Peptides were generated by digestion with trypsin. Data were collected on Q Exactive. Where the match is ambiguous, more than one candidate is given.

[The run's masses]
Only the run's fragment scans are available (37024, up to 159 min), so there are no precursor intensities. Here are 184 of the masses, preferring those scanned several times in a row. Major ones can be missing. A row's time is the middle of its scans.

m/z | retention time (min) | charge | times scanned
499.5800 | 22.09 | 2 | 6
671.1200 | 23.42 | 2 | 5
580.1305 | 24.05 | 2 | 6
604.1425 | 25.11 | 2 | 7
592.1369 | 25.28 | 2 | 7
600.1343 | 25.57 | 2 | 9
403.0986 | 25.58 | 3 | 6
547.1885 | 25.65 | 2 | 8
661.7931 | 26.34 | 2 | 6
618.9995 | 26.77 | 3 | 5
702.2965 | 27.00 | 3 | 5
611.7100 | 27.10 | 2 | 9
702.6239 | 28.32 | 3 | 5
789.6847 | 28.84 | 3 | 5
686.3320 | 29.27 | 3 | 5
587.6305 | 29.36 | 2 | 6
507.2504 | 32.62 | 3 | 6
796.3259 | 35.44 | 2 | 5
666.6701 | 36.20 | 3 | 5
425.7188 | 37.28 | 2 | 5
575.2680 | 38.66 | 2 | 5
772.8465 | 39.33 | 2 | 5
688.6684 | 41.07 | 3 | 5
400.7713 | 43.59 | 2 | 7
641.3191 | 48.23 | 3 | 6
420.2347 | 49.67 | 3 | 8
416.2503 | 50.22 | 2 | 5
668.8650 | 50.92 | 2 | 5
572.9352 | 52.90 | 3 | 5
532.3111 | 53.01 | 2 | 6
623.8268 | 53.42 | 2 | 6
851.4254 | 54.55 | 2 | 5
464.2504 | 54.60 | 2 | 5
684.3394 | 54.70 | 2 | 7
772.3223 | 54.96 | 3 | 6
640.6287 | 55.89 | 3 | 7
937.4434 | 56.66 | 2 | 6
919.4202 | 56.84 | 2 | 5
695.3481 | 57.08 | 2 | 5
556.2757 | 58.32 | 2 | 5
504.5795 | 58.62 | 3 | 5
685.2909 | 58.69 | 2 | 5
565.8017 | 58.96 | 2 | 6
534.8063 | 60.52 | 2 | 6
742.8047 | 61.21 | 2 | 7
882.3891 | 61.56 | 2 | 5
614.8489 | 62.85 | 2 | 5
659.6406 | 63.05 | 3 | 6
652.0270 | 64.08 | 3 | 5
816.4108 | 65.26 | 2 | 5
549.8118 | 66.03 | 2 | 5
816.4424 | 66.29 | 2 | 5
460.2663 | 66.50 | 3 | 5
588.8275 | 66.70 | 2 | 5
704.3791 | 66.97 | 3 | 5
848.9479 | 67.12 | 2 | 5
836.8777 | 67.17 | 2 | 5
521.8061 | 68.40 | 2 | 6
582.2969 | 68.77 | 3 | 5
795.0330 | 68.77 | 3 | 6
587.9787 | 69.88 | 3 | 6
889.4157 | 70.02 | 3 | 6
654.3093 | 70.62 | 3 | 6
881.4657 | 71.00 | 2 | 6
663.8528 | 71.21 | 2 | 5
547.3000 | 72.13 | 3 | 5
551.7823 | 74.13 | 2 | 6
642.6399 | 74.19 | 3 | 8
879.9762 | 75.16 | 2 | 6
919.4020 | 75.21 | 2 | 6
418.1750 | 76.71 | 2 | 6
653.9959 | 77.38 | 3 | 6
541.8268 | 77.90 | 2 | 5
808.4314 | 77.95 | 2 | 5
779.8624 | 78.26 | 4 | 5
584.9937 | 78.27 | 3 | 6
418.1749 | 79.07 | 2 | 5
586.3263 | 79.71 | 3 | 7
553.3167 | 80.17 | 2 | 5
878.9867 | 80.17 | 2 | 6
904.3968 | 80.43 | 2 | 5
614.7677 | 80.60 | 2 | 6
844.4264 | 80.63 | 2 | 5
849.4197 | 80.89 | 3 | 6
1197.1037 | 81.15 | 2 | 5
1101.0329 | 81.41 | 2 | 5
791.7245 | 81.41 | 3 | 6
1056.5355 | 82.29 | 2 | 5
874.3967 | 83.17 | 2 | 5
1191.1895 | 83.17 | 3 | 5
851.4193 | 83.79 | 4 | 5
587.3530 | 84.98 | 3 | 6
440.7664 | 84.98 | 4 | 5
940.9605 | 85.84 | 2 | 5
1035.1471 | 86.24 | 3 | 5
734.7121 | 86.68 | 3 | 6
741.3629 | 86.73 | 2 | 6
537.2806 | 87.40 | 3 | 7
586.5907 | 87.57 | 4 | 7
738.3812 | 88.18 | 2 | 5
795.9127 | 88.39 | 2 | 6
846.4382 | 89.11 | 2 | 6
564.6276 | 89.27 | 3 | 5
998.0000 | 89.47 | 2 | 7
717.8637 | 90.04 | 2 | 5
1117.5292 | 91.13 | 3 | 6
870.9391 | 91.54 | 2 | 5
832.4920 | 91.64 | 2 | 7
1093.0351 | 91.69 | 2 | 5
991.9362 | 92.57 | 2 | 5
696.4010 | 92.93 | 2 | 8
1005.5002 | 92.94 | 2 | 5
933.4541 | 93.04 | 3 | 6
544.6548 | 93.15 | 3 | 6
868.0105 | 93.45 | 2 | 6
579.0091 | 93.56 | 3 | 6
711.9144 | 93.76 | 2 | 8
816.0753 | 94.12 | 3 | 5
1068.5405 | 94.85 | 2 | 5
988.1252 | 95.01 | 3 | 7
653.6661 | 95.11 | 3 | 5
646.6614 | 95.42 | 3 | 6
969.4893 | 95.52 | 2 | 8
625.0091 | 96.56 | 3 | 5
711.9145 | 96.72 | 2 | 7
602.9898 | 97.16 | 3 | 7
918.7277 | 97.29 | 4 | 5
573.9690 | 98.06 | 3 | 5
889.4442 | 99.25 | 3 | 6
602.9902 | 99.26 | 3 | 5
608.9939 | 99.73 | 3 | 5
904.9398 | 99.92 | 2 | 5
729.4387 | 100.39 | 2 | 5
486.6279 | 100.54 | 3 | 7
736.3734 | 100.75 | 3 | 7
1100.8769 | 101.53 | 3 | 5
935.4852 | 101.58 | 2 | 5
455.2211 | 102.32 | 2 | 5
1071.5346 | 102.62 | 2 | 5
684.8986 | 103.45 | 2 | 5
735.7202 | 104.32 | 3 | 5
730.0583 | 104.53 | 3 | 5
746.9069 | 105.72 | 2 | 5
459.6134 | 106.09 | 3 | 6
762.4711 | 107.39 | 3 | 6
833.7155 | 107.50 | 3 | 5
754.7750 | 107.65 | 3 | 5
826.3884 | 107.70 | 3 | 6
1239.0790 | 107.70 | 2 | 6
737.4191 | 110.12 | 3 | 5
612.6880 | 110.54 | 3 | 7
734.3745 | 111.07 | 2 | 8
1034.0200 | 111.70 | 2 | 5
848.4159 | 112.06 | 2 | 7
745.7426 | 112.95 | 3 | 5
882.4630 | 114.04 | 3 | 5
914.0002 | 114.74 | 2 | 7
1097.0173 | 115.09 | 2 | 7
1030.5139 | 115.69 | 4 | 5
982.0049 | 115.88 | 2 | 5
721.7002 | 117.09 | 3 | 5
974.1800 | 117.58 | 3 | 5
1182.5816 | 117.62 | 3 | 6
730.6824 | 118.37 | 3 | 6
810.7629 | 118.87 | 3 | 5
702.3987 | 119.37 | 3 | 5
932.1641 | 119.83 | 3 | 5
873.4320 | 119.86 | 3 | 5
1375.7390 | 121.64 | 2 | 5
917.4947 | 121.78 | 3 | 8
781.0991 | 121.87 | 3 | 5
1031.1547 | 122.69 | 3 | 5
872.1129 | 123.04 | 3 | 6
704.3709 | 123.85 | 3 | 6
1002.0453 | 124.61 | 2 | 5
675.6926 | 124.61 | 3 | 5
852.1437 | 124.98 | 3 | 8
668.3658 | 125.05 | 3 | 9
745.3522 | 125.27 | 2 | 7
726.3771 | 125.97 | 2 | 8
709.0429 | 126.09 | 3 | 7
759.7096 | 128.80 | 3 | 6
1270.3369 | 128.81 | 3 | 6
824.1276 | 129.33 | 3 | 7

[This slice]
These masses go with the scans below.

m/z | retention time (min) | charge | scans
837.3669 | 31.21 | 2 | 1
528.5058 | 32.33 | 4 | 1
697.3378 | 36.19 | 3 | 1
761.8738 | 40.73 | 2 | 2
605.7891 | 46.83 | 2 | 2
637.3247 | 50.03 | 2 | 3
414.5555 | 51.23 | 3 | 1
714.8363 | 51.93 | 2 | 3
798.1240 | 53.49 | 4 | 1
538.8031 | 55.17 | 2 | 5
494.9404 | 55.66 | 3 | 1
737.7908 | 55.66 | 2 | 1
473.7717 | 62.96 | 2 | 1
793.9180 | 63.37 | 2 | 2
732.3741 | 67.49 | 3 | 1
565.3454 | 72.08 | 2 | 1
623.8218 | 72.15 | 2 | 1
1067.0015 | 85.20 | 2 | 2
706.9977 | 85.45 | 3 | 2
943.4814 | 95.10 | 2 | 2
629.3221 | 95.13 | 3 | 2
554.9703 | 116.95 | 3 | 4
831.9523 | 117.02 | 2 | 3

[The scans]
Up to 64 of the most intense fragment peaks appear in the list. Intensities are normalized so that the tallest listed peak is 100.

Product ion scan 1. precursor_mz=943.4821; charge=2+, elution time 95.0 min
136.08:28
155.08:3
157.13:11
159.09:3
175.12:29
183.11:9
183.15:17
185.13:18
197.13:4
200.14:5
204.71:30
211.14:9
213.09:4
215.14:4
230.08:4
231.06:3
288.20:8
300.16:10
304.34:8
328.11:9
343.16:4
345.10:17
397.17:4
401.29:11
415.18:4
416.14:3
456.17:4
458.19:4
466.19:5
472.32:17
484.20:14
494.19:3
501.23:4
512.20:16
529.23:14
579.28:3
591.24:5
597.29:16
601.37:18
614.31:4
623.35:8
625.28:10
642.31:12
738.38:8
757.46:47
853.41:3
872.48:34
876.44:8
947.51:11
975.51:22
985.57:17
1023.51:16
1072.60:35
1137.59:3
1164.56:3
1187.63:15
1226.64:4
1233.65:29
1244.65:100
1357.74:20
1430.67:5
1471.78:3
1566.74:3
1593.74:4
Likeliest peptide: LADDNLGDSLDGVEALIR
Assignment confidence: 0.99
What each peak is: {"a2": 157.13, "y1": 175.12, "b2": 185.13, "DN internal": 230.08, "DD internal": 231.06, "y2": 288.20, "b3": 300.16, "DNL internal": 343.16, "DDN internal": 345.10, "b4-H2O": 397.17, "y3": 401.29, "b4": 415.18, "ADDN internal": 416.14, "DDNL internal": 458.19, "y4": 472.32, "a5": 501.23, "b5-NH3": 512.20, "b5": 529.23, "y5": 601.37, "y12-NH3^2+": 614.31, "b6-NH3": 625.28, "b6": 642.31, "y7": 757.46, "y8": 872.48, "y9": 985.57, "y10": 1072.60, "y11": 1187.63, "y12-H2O": 1226.64, "y12": 1244.65, "y13": 1357.74, "y14": 1471.78}

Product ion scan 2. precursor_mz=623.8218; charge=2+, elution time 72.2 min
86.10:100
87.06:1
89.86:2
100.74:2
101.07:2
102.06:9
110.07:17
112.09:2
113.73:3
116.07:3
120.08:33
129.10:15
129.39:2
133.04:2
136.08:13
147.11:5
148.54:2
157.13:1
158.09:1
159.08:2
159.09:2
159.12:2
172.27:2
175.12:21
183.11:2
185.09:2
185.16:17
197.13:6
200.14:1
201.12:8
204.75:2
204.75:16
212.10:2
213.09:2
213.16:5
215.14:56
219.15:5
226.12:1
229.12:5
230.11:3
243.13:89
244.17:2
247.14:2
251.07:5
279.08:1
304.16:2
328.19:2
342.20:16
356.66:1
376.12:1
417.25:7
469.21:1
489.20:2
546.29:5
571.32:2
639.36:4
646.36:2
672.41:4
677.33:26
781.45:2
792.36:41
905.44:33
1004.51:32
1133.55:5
Likeliest peptide: LEVIDMEIER
Assignment confidence: 0.99
What each peak is: {"imm L/I": 86.10, "imm E": 102.06, "imm R-NH3": 112.09, "y1-NH3": 158.09, "y1": 175.12, "VI-CO internal": 185.16, "EV-CO internal": 201.12, "VI internal": 213.16, "a2": 215.14, "EV internal": 229.12, "b2": 243.13, "y2": 304.16, "VID internal": 328.19, "b3": 342.20, "DME internal": 376.12, "y3": 417.25, "IDME internal": 489.20, "y4": 546.29, "y5": 677.33, "y6": 792.36, "y7": 905.44, "y8": 1004.51, "y9": 1133.55}

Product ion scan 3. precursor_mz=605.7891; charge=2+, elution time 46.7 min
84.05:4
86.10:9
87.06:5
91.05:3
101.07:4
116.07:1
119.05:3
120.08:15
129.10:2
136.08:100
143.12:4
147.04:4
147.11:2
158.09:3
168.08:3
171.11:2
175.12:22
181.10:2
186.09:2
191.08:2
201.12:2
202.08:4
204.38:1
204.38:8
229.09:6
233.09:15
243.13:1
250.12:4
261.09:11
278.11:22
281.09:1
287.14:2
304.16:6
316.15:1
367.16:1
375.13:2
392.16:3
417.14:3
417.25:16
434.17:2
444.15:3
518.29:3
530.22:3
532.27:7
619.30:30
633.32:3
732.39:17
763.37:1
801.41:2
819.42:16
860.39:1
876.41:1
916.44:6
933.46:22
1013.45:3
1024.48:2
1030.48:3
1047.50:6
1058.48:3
Likeliest peptide: YNNSLSDIER
Assignment confidence: 0.99
What each peak is: {"imm E-H2O": 84.05, "imm L/I": 86.10, "imm N": 87.06, "imm Y": 136.08, "y1-NH3": 158.09, "y1": 175.12, "SL internal": 201.12, "NS internal": 202.08, "NN internal": 229.09, "IE internal": 243.13, "a2": 250.12, "b2-NH3": 261.09, "b2": 278.11, "y2-NH3": 287.14, "y2": 304.16, "LSD internal": 316.15, "b3-NH3": 375.13, "b3": 392.16, "y3": 417.25, "y4": 532.27, "y5": 619.30, "y6": 732.39, "y7-H2O": 801.41, "y7": 819.42, "y8-NH3": 916.44, "y8": 933.46, "y9-NH3": 1030.48, "y9": 1047.50}

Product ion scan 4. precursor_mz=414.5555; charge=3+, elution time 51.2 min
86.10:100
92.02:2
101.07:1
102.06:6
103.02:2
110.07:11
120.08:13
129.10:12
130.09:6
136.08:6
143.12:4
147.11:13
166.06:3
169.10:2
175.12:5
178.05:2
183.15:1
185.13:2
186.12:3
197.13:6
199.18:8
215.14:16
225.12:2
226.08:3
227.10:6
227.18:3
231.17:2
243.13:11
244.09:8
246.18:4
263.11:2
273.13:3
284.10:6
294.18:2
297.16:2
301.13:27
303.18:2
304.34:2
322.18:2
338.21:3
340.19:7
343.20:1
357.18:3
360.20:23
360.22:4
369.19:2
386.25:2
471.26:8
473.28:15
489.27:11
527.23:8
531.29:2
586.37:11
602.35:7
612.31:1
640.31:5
Likeliest peptide: YHPELLENVK
Assignment confidence: 0.99
What each peak is: {"imm L/I": 86.10, "imm E": 102.06, "imm H": 110.07, "y1-H2O": 129.10, "y1-NH3": 130.09, "imm Y": 136.08, "y1": 147.11, "LL-CO internal": 199.18, "EL-CO internal": 215.14, "EL-H2O internal": 225.12, "EN-H2O internal": 226.08, "PE internal": 227.10, "LL internal": 227.18, "EL internal": 243.13, "EN internal": 244.09, "y2": 246.18, "a2": 273.13, "b2": 301.13, "PEL-H2O internal": 322.18, "PEL internal": 340.19, "y3-NH3": 343.20, "LEN internal": 357.18, "y9^3+": 360.20, "y3": 360.22, "y4-H2O": 471.26, "y4": 489.27, "b4": 527.23, "y5": 602.35, "a5": 612.31, "b5": 640.31}

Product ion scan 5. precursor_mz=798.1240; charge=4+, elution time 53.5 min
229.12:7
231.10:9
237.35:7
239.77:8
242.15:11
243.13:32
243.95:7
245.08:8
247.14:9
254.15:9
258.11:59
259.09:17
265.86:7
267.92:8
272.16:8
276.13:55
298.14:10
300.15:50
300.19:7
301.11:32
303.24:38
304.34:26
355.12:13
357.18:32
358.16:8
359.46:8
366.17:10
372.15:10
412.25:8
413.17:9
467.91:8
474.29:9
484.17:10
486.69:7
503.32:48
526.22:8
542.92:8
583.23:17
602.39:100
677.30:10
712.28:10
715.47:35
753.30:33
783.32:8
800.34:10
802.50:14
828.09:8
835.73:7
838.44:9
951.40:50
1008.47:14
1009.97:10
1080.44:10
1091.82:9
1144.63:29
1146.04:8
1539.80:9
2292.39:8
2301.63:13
Likeliest peptide: unassigned

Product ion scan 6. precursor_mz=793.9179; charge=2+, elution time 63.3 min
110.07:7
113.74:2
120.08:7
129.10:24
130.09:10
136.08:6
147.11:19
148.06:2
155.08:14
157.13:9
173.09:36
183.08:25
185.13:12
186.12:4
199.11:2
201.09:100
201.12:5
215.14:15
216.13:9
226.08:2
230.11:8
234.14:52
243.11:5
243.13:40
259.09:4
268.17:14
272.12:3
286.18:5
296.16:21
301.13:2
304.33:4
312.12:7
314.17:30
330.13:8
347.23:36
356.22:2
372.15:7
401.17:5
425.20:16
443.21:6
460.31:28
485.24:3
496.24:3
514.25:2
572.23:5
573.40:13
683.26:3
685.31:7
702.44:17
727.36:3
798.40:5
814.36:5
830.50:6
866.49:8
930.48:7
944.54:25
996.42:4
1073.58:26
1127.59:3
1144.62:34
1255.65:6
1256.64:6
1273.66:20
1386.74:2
Likeliest peptide: EALEAENQELLLSK
Assignment confidence: 0.99
What each peak is: {"y1-H2O": 129.10, "y1-NH3": 130.09, "y1": 147.11, "AL-CO internal": 157.13, "a2": 173.09, "b2-H2O": 183.08, "AL internal": 185.13, "b2": 201.09, "LS internal": 201.12, "LE-CO internal": 215.14, "y2-H2O": 216.13, "y2": 234.14, "NQ internal": 243.11, "LE internal": 243.13, "a3": 286.18, "b3-H2O": 296.16, "EAE-H2O internal": 312.12, "b3": 314.17, "EAE internal": 330.13, "y3": 347.23, "ELL internal": 356.22, "ENQ internal": 372.15, "b4-H2O": 425.20, "b4": 443.21, "y4": 460.31, "NQEL internal": 485.24, "b5-H2O": 496.24, "b5": 514.25, "y5": 573.40, "y6": 702.44, "y7": 830.50, "y8": 944.54, "b9-H2O": 996.42, "y9": 1073.58, "y10-NH3": 1127.59, "y10": 1144.62, "y11-H2O": 1255.65, "y11-NH3": 1256.64, "y11": 1273.66, "y12": 1386.74}

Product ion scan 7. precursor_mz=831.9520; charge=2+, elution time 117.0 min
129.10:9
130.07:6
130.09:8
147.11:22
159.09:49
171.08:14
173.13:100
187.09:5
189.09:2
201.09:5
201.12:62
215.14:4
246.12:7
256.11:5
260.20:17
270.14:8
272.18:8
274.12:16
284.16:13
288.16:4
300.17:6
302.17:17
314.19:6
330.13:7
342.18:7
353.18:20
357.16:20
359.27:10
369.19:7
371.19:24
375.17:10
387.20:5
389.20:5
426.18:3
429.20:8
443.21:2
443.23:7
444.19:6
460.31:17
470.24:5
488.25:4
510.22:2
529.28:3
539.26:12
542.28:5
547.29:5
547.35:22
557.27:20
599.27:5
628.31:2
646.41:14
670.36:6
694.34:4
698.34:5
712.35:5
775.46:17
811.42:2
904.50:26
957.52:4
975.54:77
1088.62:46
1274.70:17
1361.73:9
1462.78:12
Likeliest peptide: SITSWLAEEVSTVIK
Assignment confidence: 0.99
What each peak is: {"y1-H2O": 129.10, "y1-NH3": 130.09, "y1": 147.11, "imm W": 159.09, "TS-H2O internal": 171.08, "a2": 173.13, "TS internal": 189.09, "AE internal": 201.09, "b2": 201.12, "IT internal": 215.14, "SW-CO internal": 246.12, "SW-H2O internal": 256.11, "y2": 260.20, "VST-H2O internal": 270.14, "WL-CO internal": 272.18, "SW internal": 274.12, "b3-H2O": 284.16, "VST internal": 288.16, "WL internal": 300.17, "b3": 302.17, "AEE internal": 330.13, "TSW-H2O internal": 357.16, "y3": 359.27, "SWL-H2O internal": 369.19, "b4-H2O": 371.19, "TSW internal": 375.17, "SWL internal": 387.20, "b4": 389.20, "AEEV internal": 429.20, "LAEE internal": 443.21, "y4": 460.31, "ITSW internal": 488.25, "y5": 547.35, "b5-H2O": 557.27, "y6": 646.41, "b6-H2O": 670.36, "y7": 775.46, "y8": 904.50, "y9-H2O": 957.52, "y9": 975.54, "y10": 1088.62, "y11": 1274.70, "y12": 1361.73, "y13": 1462.78}

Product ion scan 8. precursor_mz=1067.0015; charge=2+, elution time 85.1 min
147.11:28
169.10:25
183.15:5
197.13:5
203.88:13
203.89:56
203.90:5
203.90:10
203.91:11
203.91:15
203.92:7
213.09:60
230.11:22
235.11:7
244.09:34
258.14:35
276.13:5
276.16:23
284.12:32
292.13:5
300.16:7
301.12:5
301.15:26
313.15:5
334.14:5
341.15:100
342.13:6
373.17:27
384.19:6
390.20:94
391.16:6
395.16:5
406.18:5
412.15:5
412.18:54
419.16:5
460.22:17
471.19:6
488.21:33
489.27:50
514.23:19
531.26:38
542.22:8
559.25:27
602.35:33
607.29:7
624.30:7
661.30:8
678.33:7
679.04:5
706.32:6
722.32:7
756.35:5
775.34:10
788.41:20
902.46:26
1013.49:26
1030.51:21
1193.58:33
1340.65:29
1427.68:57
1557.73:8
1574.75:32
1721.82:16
Likeliest peptide: unidentified

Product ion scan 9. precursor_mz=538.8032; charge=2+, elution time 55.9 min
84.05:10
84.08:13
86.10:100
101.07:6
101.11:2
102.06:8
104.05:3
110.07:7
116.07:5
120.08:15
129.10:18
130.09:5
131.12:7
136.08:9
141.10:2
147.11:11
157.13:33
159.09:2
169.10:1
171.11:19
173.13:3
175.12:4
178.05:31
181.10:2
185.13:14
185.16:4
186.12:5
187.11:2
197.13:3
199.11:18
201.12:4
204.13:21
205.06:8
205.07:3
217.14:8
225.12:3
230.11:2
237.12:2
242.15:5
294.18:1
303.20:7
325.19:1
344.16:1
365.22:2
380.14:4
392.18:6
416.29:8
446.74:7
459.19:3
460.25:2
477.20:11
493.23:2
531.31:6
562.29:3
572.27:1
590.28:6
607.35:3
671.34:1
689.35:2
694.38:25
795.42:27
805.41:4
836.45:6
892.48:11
Likeliest peptide: LAPTYDLVGK
Assignment confidence: 0.99
What each peak is: {"imm K-NH3": 84.08, "imm L/I": 86.10, "imm K": 101.11, "y1-H2O": 129.10, "y1-NH3": 130.09, "imm Y": 136.08, "AP-CO internal": 141.10, "y1": 147.11, "a2": 157.13, "AP internal": 169.10, "PT-CO internal": 171.11, "PT-H2O internal": 181.10, "b2": 185.13, "y2-H2O": 186.12, "y2-NH3": 187.11, "PT internal": 199.11, "y2": 204.13, "y3": 303.20, "b4-H2O": 365.22, "TYD internal": 380.14, "YDL internal": 392.18, "y4": 416.29, "y8^2+": 446.74, "PTYD internal": 477.20, "TYDL internal": 493.23, "y5": 531.31, "PTYDL internal": 590.28, "PTYDLV internal": 689.35, "y6": 694.38, "y7": 795.42, "y8": 892.48}

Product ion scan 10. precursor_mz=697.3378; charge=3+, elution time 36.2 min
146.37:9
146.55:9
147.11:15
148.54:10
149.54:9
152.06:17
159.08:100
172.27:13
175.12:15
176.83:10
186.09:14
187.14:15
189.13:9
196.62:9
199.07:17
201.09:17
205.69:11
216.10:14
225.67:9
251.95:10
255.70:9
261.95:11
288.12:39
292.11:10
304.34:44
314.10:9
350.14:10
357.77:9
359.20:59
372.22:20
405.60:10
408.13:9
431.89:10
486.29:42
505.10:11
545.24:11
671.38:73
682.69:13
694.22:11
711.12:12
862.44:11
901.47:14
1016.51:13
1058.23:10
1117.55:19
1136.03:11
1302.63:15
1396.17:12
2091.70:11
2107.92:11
Likeliest peptide: no peptide assigned

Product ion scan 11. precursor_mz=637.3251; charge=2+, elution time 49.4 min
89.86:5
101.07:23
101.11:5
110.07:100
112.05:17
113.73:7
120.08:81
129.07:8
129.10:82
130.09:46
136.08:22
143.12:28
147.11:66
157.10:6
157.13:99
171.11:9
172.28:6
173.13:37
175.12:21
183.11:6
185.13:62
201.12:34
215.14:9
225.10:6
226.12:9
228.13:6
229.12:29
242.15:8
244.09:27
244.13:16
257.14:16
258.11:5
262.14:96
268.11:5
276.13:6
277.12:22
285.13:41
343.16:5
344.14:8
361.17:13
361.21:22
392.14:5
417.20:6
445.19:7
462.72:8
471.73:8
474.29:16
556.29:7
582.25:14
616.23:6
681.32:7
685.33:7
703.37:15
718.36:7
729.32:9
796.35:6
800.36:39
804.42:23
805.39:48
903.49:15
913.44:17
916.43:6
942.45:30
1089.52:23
Likeliest peptide: AIFHSEDIVDK
Assignment confidence: 0.99
What each peak is: {"imm K": 101.11, "imm H": 110.07, "imm F": 120.08, "y1-H2O": 129.10, "y1-NH3": 130.09, "y1": 147.11, "a2": 157.13, "b2": 185.13, "DI-CO internal": 201.12, "HS internal": 225.10, "DI internal": 229.12, "y2-H2O": 244.13, "FH-CO internal": 257.14, "y2": 262.14, "FH internal": 285.13, "y3": 361.21, "SEDI internal": 445.19, "y8-H2O^2+": 462.72, "y8^2+": 471.73, "y4": 474.29, "b5": 556.29, "b6": 685.33, "y6": 718.36, "b7": 800.36, "y7": 805.39, "b8": 913.44, "y8": 942.45, "y9": 1089.52}

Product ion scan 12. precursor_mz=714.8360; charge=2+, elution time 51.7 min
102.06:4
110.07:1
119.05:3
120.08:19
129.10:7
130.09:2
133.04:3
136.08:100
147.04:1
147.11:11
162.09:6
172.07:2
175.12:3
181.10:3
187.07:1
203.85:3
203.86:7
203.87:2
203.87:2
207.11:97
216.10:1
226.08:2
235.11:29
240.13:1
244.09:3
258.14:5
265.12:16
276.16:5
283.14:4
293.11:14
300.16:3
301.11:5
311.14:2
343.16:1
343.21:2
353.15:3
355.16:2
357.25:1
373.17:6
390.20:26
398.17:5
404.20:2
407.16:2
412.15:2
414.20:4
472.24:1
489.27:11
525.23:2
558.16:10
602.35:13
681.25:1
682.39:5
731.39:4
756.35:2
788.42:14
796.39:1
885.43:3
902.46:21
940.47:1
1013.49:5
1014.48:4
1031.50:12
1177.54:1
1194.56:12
Likeliest peptide: SFYENGELVNEK
Assignment confidence: 0.99
What each peak is: {"imm E": 102.06, "imm F": 120.08, "y1-H2O": 129.10, "y1-NH3": 130.09, "imm Y": 136.08, "y1": 147.11, "NG internal": 172.07, "GE internal": 187.07, "a2": 207.11, "EN-CO internal": 216.10, "EN-H2O internal": 226.08, "b2": 235.11, "EN internal": 244.09, "y2-H2O": 258.14, "YE-CO internal": 265.12, "y2": 276.16, "FY-CO internal": 283.14, "YE internal": 293.11, "GEL internal": 300.16, "ENG internal": 301.11, "FY internal": 311.14, "VNE internal": 343.16, "y3-NH3": 373.17, "y3": 390.20, "b3": 398.17, "YEN internal": 407.16, "NGEL internal": 414.20, "y4-NH3": 472.24, "y4": 489.27, "y5": 602.35, "b6-NH3": 681.25, "y6": 731.39, "y7": 788.42, "y8-NH3": 885.43, "y8": 902.46, "y9-H2O": 1013.49, "y9-NH3": 1014.48, "y9": 1031.50, "y10-NH3": 1177.54, "y10": 1194.56}

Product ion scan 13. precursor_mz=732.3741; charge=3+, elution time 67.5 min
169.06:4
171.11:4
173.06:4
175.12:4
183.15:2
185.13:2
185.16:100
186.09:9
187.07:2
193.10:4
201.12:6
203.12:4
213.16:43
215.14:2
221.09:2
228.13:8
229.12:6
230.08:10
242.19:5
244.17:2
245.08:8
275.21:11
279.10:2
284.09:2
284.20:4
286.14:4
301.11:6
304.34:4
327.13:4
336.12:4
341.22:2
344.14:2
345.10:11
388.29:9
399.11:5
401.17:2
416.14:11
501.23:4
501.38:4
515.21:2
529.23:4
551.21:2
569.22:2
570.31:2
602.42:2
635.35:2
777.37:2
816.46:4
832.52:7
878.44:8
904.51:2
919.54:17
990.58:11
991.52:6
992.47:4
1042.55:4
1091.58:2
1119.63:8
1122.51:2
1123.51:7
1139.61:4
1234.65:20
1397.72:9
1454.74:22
Likeliest peptide: IVANDDLGYDEASTETLLKK
Assignment confidence: 0.99
What each peak is: {"VA internal": 171.11, "a2": 185.16, "AN internal": 186.09, "GY-CO internal": 193.10, "DL-CO internal": 201.12, "b2": 213.16, "TL internal": 215.14, "GY internal": 221.09, "DL internal": 229.12, "ND internal": 230.08, "LK internal": 242.19, "DE internal": 245.08, "y2": 275.21, "YD internal": 279.10, "b3": 284.20, "DLG internal": 286.14, "AND internal": 301.11, "GYD internal": 336.12, "DDL internal": 344.14, "NDD internal": 345.10, "y3": 388.29, "DDLG internal": 401.17, "ANDD internal": 416.14, "y4": 501.38, "y5": 602.42, "y7": 832.52, "y8": 919.54, "y9": 990.58, "y10": 1119.63, "y11": 1234.65, "y12": 1397.72, "y13": 1454.74}

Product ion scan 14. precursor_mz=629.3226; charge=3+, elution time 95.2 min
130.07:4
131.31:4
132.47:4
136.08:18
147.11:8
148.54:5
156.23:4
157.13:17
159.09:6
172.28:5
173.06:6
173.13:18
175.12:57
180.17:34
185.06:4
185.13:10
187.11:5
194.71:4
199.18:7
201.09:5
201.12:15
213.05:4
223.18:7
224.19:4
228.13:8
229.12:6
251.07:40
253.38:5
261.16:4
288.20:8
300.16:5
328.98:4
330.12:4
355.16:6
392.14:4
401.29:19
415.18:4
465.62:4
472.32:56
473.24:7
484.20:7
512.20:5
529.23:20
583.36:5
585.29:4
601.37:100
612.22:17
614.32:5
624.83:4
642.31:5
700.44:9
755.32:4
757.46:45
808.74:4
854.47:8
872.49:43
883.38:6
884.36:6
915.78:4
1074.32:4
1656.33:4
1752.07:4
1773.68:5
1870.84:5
Same neutral mass as scan 1, in a different charge state and at about the same time. Shared peaks include that scan's b6, y1, y2, y3, y4, y5, y7 and y8.
Likeliest peptide: LADDNLGDSLDGVEALIR
Assignment confidence: 0.99
What each peak is: {"a2": 157.13, "GD internal": 173.06, "SL-CO internal": 173.13, "y1": 175.12, "b2": 185.13, "EA internal": 201.09, "SL internal": 201.12, "NL internal": 228.13, "LD internal": 229.12, "y2": 288.20, "b3": 300.16, "y3": 401.29, "b4": 415.18, "y4": 472.32, "b5-NH3": 512.20, "b5": 529.23, "y5-H2O": 583.36, "y5": 601.37, "y12-NH3^2+": 614.32, "b6": 642.31, "y6": 700.44, "y7": 757.46, "y8-H2O": 854.47, "y8": 872.49, "b9-H2O": 883.38, "b9-NH3": 884.36}

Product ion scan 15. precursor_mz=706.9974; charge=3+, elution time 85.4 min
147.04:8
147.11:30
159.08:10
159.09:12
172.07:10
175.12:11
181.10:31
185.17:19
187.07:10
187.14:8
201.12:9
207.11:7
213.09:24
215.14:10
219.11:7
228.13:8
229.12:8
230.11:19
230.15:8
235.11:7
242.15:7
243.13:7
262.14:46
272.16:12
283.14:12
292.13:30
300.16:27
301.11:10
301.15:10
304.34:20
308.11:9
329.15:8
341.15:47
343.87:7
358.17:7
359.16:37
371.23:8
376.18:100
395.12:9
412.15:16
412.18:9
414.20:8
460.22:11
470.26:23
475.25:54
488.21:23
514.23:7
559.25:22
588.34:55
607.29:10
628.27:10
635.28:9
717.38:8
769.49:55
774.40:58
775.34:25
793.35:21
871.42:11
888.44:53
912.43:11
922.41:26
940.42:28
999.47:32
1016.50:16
Likeliest peptide: APDQFFSFYQNGELVNDK
Assignment confidence: 0.99
What each peak is: {"y1": 147.11, "GE-CO internal": 159.08, "NG internal": 172.07, "GE internal": 187.07, "FS-CO internal": 207.11, "PD internal": 213.09, "EL-CO internal": 215.14, "FS internal": 235.11, "EL internal": 243.13, "y2": 262.14, "YQ internal": 292.13, "GEL internal": 300.16, "NGE internal": 301.11, "VND internal": 329.15, "PDQ internal": 341.15, "y3-H2O": 358.17, "y3-NH3": 359.16, "y3": 376.18, "b4": 412.18, "NGEL internal": 414.20, "y4": 475.25, "PDQF internal": 488.21, "b5": 559.25, "y5": 588.34, "PDQFF internal": 635.28, "y6": 717.38, "y7": 774.40, "b7-H2O": 775.34, "b7": 793.35, "y8-NH3": 871.42, "y8": 888.44, "a8": 912.43, "b8-H2O": 922.41, "b8": 940.42, "y9-NH3": 999.47, "y9": 1016.50}

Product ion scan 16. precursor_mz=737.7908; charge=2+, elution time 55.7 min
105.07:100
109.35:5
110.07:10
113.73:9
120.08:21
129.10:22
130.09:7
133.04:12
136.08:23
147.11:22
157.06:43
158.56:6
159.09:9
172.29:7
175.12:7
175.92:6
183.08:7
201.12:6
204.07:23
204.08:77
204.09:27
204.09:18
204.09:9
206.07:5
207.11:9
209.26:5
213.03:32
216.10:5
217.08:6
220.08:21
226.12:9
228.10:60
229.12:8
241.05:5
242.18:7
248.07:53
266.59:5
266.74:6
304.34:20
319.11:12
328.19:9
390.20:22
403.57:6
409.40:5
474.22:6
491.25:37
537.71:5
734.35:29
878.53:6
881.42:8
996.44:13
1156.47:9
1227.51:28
Likeliest peptide: SC[+57.0215]AC[+57.0215]DFGWTNEK
Assignment confidence: 0.99
What each peak is: {"imm F": 120.08, "y1-H2O": 129.10, "y1-NH3": 130.09, "imm C(cam)": 133.04, "y1": 147.11, "imm W": 159.09, "a2": 220.08, "b2": 248.07, "b3": 319.11, "y3": 390.20, "y4-NH3": 474.22, "y4": 491.25, "y6": 734.35, "y7": 881.42, "y8": 996.44, "y9": 1156.47, "y10": 1227.51}

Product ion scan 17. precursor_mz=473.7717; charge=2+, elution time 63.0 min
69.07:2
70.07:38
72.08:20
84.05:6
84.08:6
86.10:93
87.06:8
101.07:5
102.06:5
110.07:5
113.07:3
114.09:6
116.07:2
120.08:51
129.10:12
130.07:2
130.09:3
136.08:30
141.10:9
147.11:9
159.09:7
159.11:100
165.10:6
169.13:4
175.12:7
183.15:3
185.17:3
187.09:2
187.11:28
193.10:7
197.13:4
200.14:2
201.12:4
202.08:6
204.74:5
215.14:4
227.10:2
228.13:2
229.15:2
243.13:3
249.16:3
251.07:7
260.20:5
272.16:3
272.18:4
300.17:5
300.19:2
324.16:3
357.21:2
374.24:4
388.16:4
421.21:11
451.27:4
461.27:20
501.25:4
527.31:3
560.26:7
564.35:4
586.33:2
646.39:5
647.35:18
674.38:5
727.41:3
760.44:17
Likeliest peptide: SVLWSNIK
Assignment confidence: 0.99
What each peak is: {"imm V": 72.08, "imm K-NH3": 84.08, "imm L/I": 86.10, "imm N": 87.06, "y1-H2O": 129.10, "y1-NH3": 130.09, "y1": 147.11, "imm W": 159.09, "a2": 159.11, "b2": 187.11, "NI-CO internal": 200.14, "SN internal": 202.08, "NI internal": 228.13, "y2": 260.20, "LW-CO internal": 272.18, "LW internal": 300.17, "b3": 300.19, "y3-NH3": 357.21, "y3": 374.24, "WSN internal": 388.16, "y4": 461.27, "LWSN internal": 501.25, "y5": 647.35, "y6": 760.44}

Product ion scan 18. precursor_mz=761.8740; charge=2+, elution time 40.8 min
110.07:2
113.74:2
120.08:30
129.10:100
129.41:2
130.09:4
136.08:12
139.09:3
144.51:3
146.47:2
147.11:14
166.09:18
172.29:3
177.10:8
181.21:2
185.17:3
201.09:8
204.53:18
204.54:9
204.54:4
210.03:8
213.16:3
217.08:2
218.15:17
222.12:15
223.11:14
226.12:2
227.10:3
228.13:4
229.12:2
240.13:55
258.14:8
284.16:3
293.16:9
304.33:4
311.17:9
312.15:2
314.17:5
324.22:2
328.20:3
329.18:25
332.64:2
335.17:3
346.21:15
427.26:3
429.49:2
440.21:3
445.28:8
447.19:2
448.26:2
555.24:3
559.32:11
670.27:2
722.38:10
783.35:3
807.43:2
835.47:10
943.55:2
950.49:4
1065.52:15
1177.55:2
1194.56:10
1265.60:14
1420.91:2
Likeliest peptide: EKAEDDLYNVQAK
Assignment confidence: 0.99
What each peak is: {"y1-H2O": 129.10, "y1-NH3": 130.09, "imm Y": 136.08, "y1": 147.11, "AE internal": 201.09, "y2": 218.15, "VQ internal": 228.13, "DL internal": 229.12, "b2-H2O": 240.13, "b2": 258.14, "b3-H2O": 311.17, "b3-NH3": 312.15, "y3-H2O": 328.20, "b3": 329.18, "y3": 346.21, "b4-H2O": 440.21, "y4": 445.28, "b5-H2O": 555.24, "y5": 559.32, "b6-H2O": 670.27, "y6": 722.38, "b7-H2O": 783.35, "y7": 835.47, "y8": 950.49, "y9": 1065.52, "y10": 1194.56, "y11": 1265.60}

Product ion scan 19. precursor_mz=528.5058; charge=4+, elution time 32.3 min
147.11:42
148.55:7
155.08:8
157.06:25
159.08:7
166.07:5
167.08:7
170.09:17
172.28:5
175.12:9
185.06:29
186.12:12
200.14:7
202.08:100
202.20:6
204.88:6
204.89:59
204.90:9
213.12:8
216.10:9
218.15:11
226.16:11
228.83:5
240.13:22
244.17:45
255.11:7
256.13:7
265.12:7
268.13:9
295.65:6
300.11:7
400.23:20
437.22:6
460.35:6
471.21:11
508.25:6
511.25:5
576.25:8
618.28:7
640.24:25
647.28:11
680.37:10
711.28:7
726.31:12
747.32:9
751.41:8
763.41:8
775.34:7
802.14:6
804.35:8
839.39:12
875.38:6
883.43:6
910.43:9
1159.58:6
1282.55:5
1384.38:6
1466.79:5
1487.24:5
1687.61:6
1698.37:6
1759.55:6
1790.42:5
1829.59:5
Likeliest peptide: unidentified

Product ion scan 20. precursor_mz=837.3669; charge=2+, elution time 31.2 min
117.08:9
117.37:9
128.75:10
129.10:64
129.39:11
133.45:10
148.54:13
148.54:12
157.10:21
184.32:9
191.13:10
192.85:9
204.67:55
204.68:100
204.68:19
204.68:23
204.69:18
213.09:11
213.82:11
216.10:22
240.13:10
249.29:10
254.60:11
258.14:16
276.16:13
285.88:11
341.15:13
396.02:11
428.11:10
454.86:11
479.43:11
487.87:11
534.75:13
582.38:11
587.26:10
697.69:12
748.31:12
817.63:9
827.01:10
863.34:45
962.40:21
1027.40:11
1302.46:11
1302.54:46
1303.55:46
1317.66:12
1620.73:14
Likeliest peptide: GVTNPDQVDNDQDEK
Assignment confidence: 0.99
What each peak is: {"a2": 129.10, "b2": 157.10, "b3-H2O": 240.13, "b3": 258.14, "y2": 276.16, "PDQ internal": 341.15, "y6": 748.31, "y7": 863.34, "y8": 962.40, "y11": 1302.54, "y11 M+1": 1303.55}

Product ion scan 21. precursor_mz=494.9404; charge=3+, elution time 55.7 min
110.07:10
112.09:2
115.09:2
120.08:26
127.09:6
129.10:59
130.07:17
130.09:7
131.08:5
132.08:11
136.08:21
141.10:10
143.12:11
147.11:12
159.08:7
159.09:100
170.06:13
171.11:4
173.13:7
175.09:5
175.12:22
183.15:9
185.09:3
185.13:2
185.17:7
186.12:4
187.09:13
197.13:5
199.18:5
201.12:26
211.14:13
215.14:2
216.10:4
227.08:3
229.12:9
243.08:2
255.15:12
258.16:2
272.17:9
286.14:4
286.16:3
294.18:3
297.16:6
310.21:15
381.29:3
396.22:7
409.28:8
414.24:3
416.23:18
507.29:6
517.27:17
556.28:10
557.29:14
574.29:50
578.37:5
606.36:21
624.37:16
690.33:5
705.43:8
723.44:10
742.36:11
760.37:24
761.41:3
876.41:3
Likeliest peptide: EGKPLVVWGTGSPR
Assignment confidence: 0.99
What each peak is: {"imm R-NH3": 112.09, "a2": 159.08, "imm W": 159.09, "y1": 175.12, "PL-CO internal": 183.15, "SP internal": 185.09, "GK internal": 186.12, "PL internal": 211.14, "GTG internal": 216.10, "y2-NH3": 255.15, "VW-CO internal": 258.16, "y2": 272.17, "VW internal": 286.16, "b3-H2O": 297.16, "PLV internal": 310.21, "PLVV internal": 409.28, "y4": 416.23, "b5-H2O": 507.29, "y5": 517.27, "y6-H2O": 556.28, "y6": 574.29, "b6-H2O": 606.36, "b6": 624.37, "b7-H2O": 705.43, "b7": 723.44, "y7-H2O": 742.36, "y7": 760.37}

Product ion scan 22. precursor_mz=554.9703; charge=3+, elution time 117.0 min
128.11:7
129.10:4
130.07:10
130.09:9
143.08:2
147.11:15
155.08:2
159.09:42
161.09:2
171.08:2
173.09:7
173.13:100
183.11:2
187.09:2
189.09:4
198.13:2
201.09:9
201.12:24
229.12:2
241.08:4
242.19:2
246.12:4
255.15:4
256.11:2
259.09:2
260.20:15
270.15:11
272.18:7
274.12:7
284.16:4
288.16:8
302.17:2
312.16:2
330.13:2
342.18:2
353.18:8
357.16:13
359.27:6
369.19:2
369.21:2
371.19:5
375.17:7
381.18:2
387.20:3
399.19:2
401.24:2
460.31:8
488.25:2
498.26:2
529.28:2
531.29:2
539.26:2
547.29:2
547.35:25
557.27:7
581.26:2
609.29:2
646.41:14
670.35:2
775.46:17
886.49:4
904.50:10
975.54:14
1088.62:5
The same neutral mass as scan 7, in a different charge state and at about the same time. Shared peaks include scan 7's y3, y4, y5, y6, y7, y8, y9 and y10.
Likeliest peptide: SITSWLAEEVSTVIK
Assignment confidence: 0.99
What each peak is: {"y1-H2O": 129.10, "y1-NH3": 130.09, "y1": 147.11, "imm W": 159.09, "TS-CO internal": 161.09, "TS-H2O internal": 171.08, "AE-CO internal": 173.09, "a2": 173.13, "b2-H2O": 183.11, "TS internal": 189.09, "AE internal": 201.09, "b2": 201.12, "EV internal": 229.12, "EE-H2O internal": 241.08, "y2-H2O": 242.19, "SW-CO internal": 246.12, "SW-H2O internal": 256.11, "EE internal": 259.09, "y2": 260.20, "VST-H2O internal": 270.15, "SW internal": 274.12, "b3-H2O": 284.16, "VST internal": 288.16, "b3": 302.17, "AEE internal": 330.13, "TSW-H2O internal": 357.16, "y3": 359.27, "SWL-H2O internal": 369.19, "b4-H2O": 371.19, "TSW internal": 375.17, "SWL internal": 387.20, "STVI internal": 401.24, "y4": 460.31, "ITSW internal": 488.25, "y5": 547.35, "b5-H2O": 557.27, "y6": 646.41, "b6-H2O": 670.35, "y7": 775.46, "y8-H2O": 886.49, "y8": 904.50, "y9": 975.54, "y10": 1088.62}

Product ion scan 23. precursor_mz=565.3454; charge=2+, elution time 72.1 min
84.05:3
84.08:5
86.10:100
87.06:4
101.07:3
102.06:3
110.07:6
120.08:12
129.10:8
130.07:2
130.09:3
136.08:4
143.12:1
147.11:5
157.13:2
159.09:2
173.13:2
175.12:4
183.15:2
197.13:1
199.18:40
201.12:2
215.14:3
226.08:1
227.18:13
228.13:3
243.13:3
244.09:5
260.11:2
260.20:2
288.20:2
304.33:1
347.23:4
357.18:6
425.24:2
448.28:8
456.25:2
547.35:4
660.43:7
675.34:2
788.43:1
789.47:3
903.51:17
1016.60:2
Likeliest peptide: LLNELVTSIK
Assignment confidence: 0.99
What each peak is: {"imm E-H2O": 84.05, "imm K-NH3": 84.08, "imm L/I": 86.10, "imm N": 87.06, "imm E": 102.06, "y1-H2O": 129.10, "y1-NH3": 130.09, "y1": 147.11, "VT-CO internal": 173.13, "a2": 199.18, "VT internal": 201.12, "EL-CO internal": 215.14, "NE-H2O internal": 226.08, "b2": 227.18, "LN internal": 228.13, "EL internal": 243.13, "NE internal": 244.09, "y2": 260.20, "y3": 347.23, "LNE internal": 357.18, "y4": 448.28, "NELV internal": 456.25, "y5": 547.35, "y6": 660.43, "y7": 789.47, "y8": 903.51, "y9": 1016.60}

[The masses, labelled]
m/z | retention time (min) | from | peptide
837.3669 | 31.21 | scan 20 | GVTNPDQVDNDQDEK
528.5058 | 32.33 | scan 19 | unassigned
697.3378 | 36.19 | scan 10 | unassigned
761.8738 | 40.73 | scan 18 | EKAEDDLYNVQAK
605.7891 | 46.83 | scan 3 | YNNSLSDIER
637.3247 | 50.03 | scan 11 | AIFHSEDIVDK
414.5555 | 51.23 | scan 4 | YHPELLENVK
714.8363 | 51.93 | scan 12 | SFYENGELVNEK
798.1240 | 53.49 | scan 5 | unassigned
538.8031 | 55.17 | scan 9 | LAPTYDLVGK
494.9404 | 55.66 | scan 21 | EGKPLVVWGTGSPR
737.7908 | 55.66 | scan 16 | SC[+57.0215]AC[+57.0215]DFGWTNEK
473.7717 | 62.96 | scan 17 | SVLWSNIK
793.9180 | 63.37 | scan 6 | EALEAENQELLLSK
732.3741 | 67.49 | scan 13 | IVANDDLGYDEASTETLLKK
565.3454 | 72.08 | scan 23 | LLNELVTSIK
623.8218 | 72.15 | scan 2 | LEVIDMEIER
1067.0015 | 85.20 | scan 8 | unassigned
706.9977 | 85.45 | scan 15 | APDQFFSFYQNGELVNDK
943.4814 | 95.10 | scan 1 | LADDNLGDSLDGVEALIR
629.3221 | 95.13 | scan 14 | LADDNLGDSLDGVEALIR
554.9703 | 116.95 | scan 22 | SITSWLAEEVSTVIK
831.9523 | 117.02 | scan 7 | SITSWLAEEVSTVIK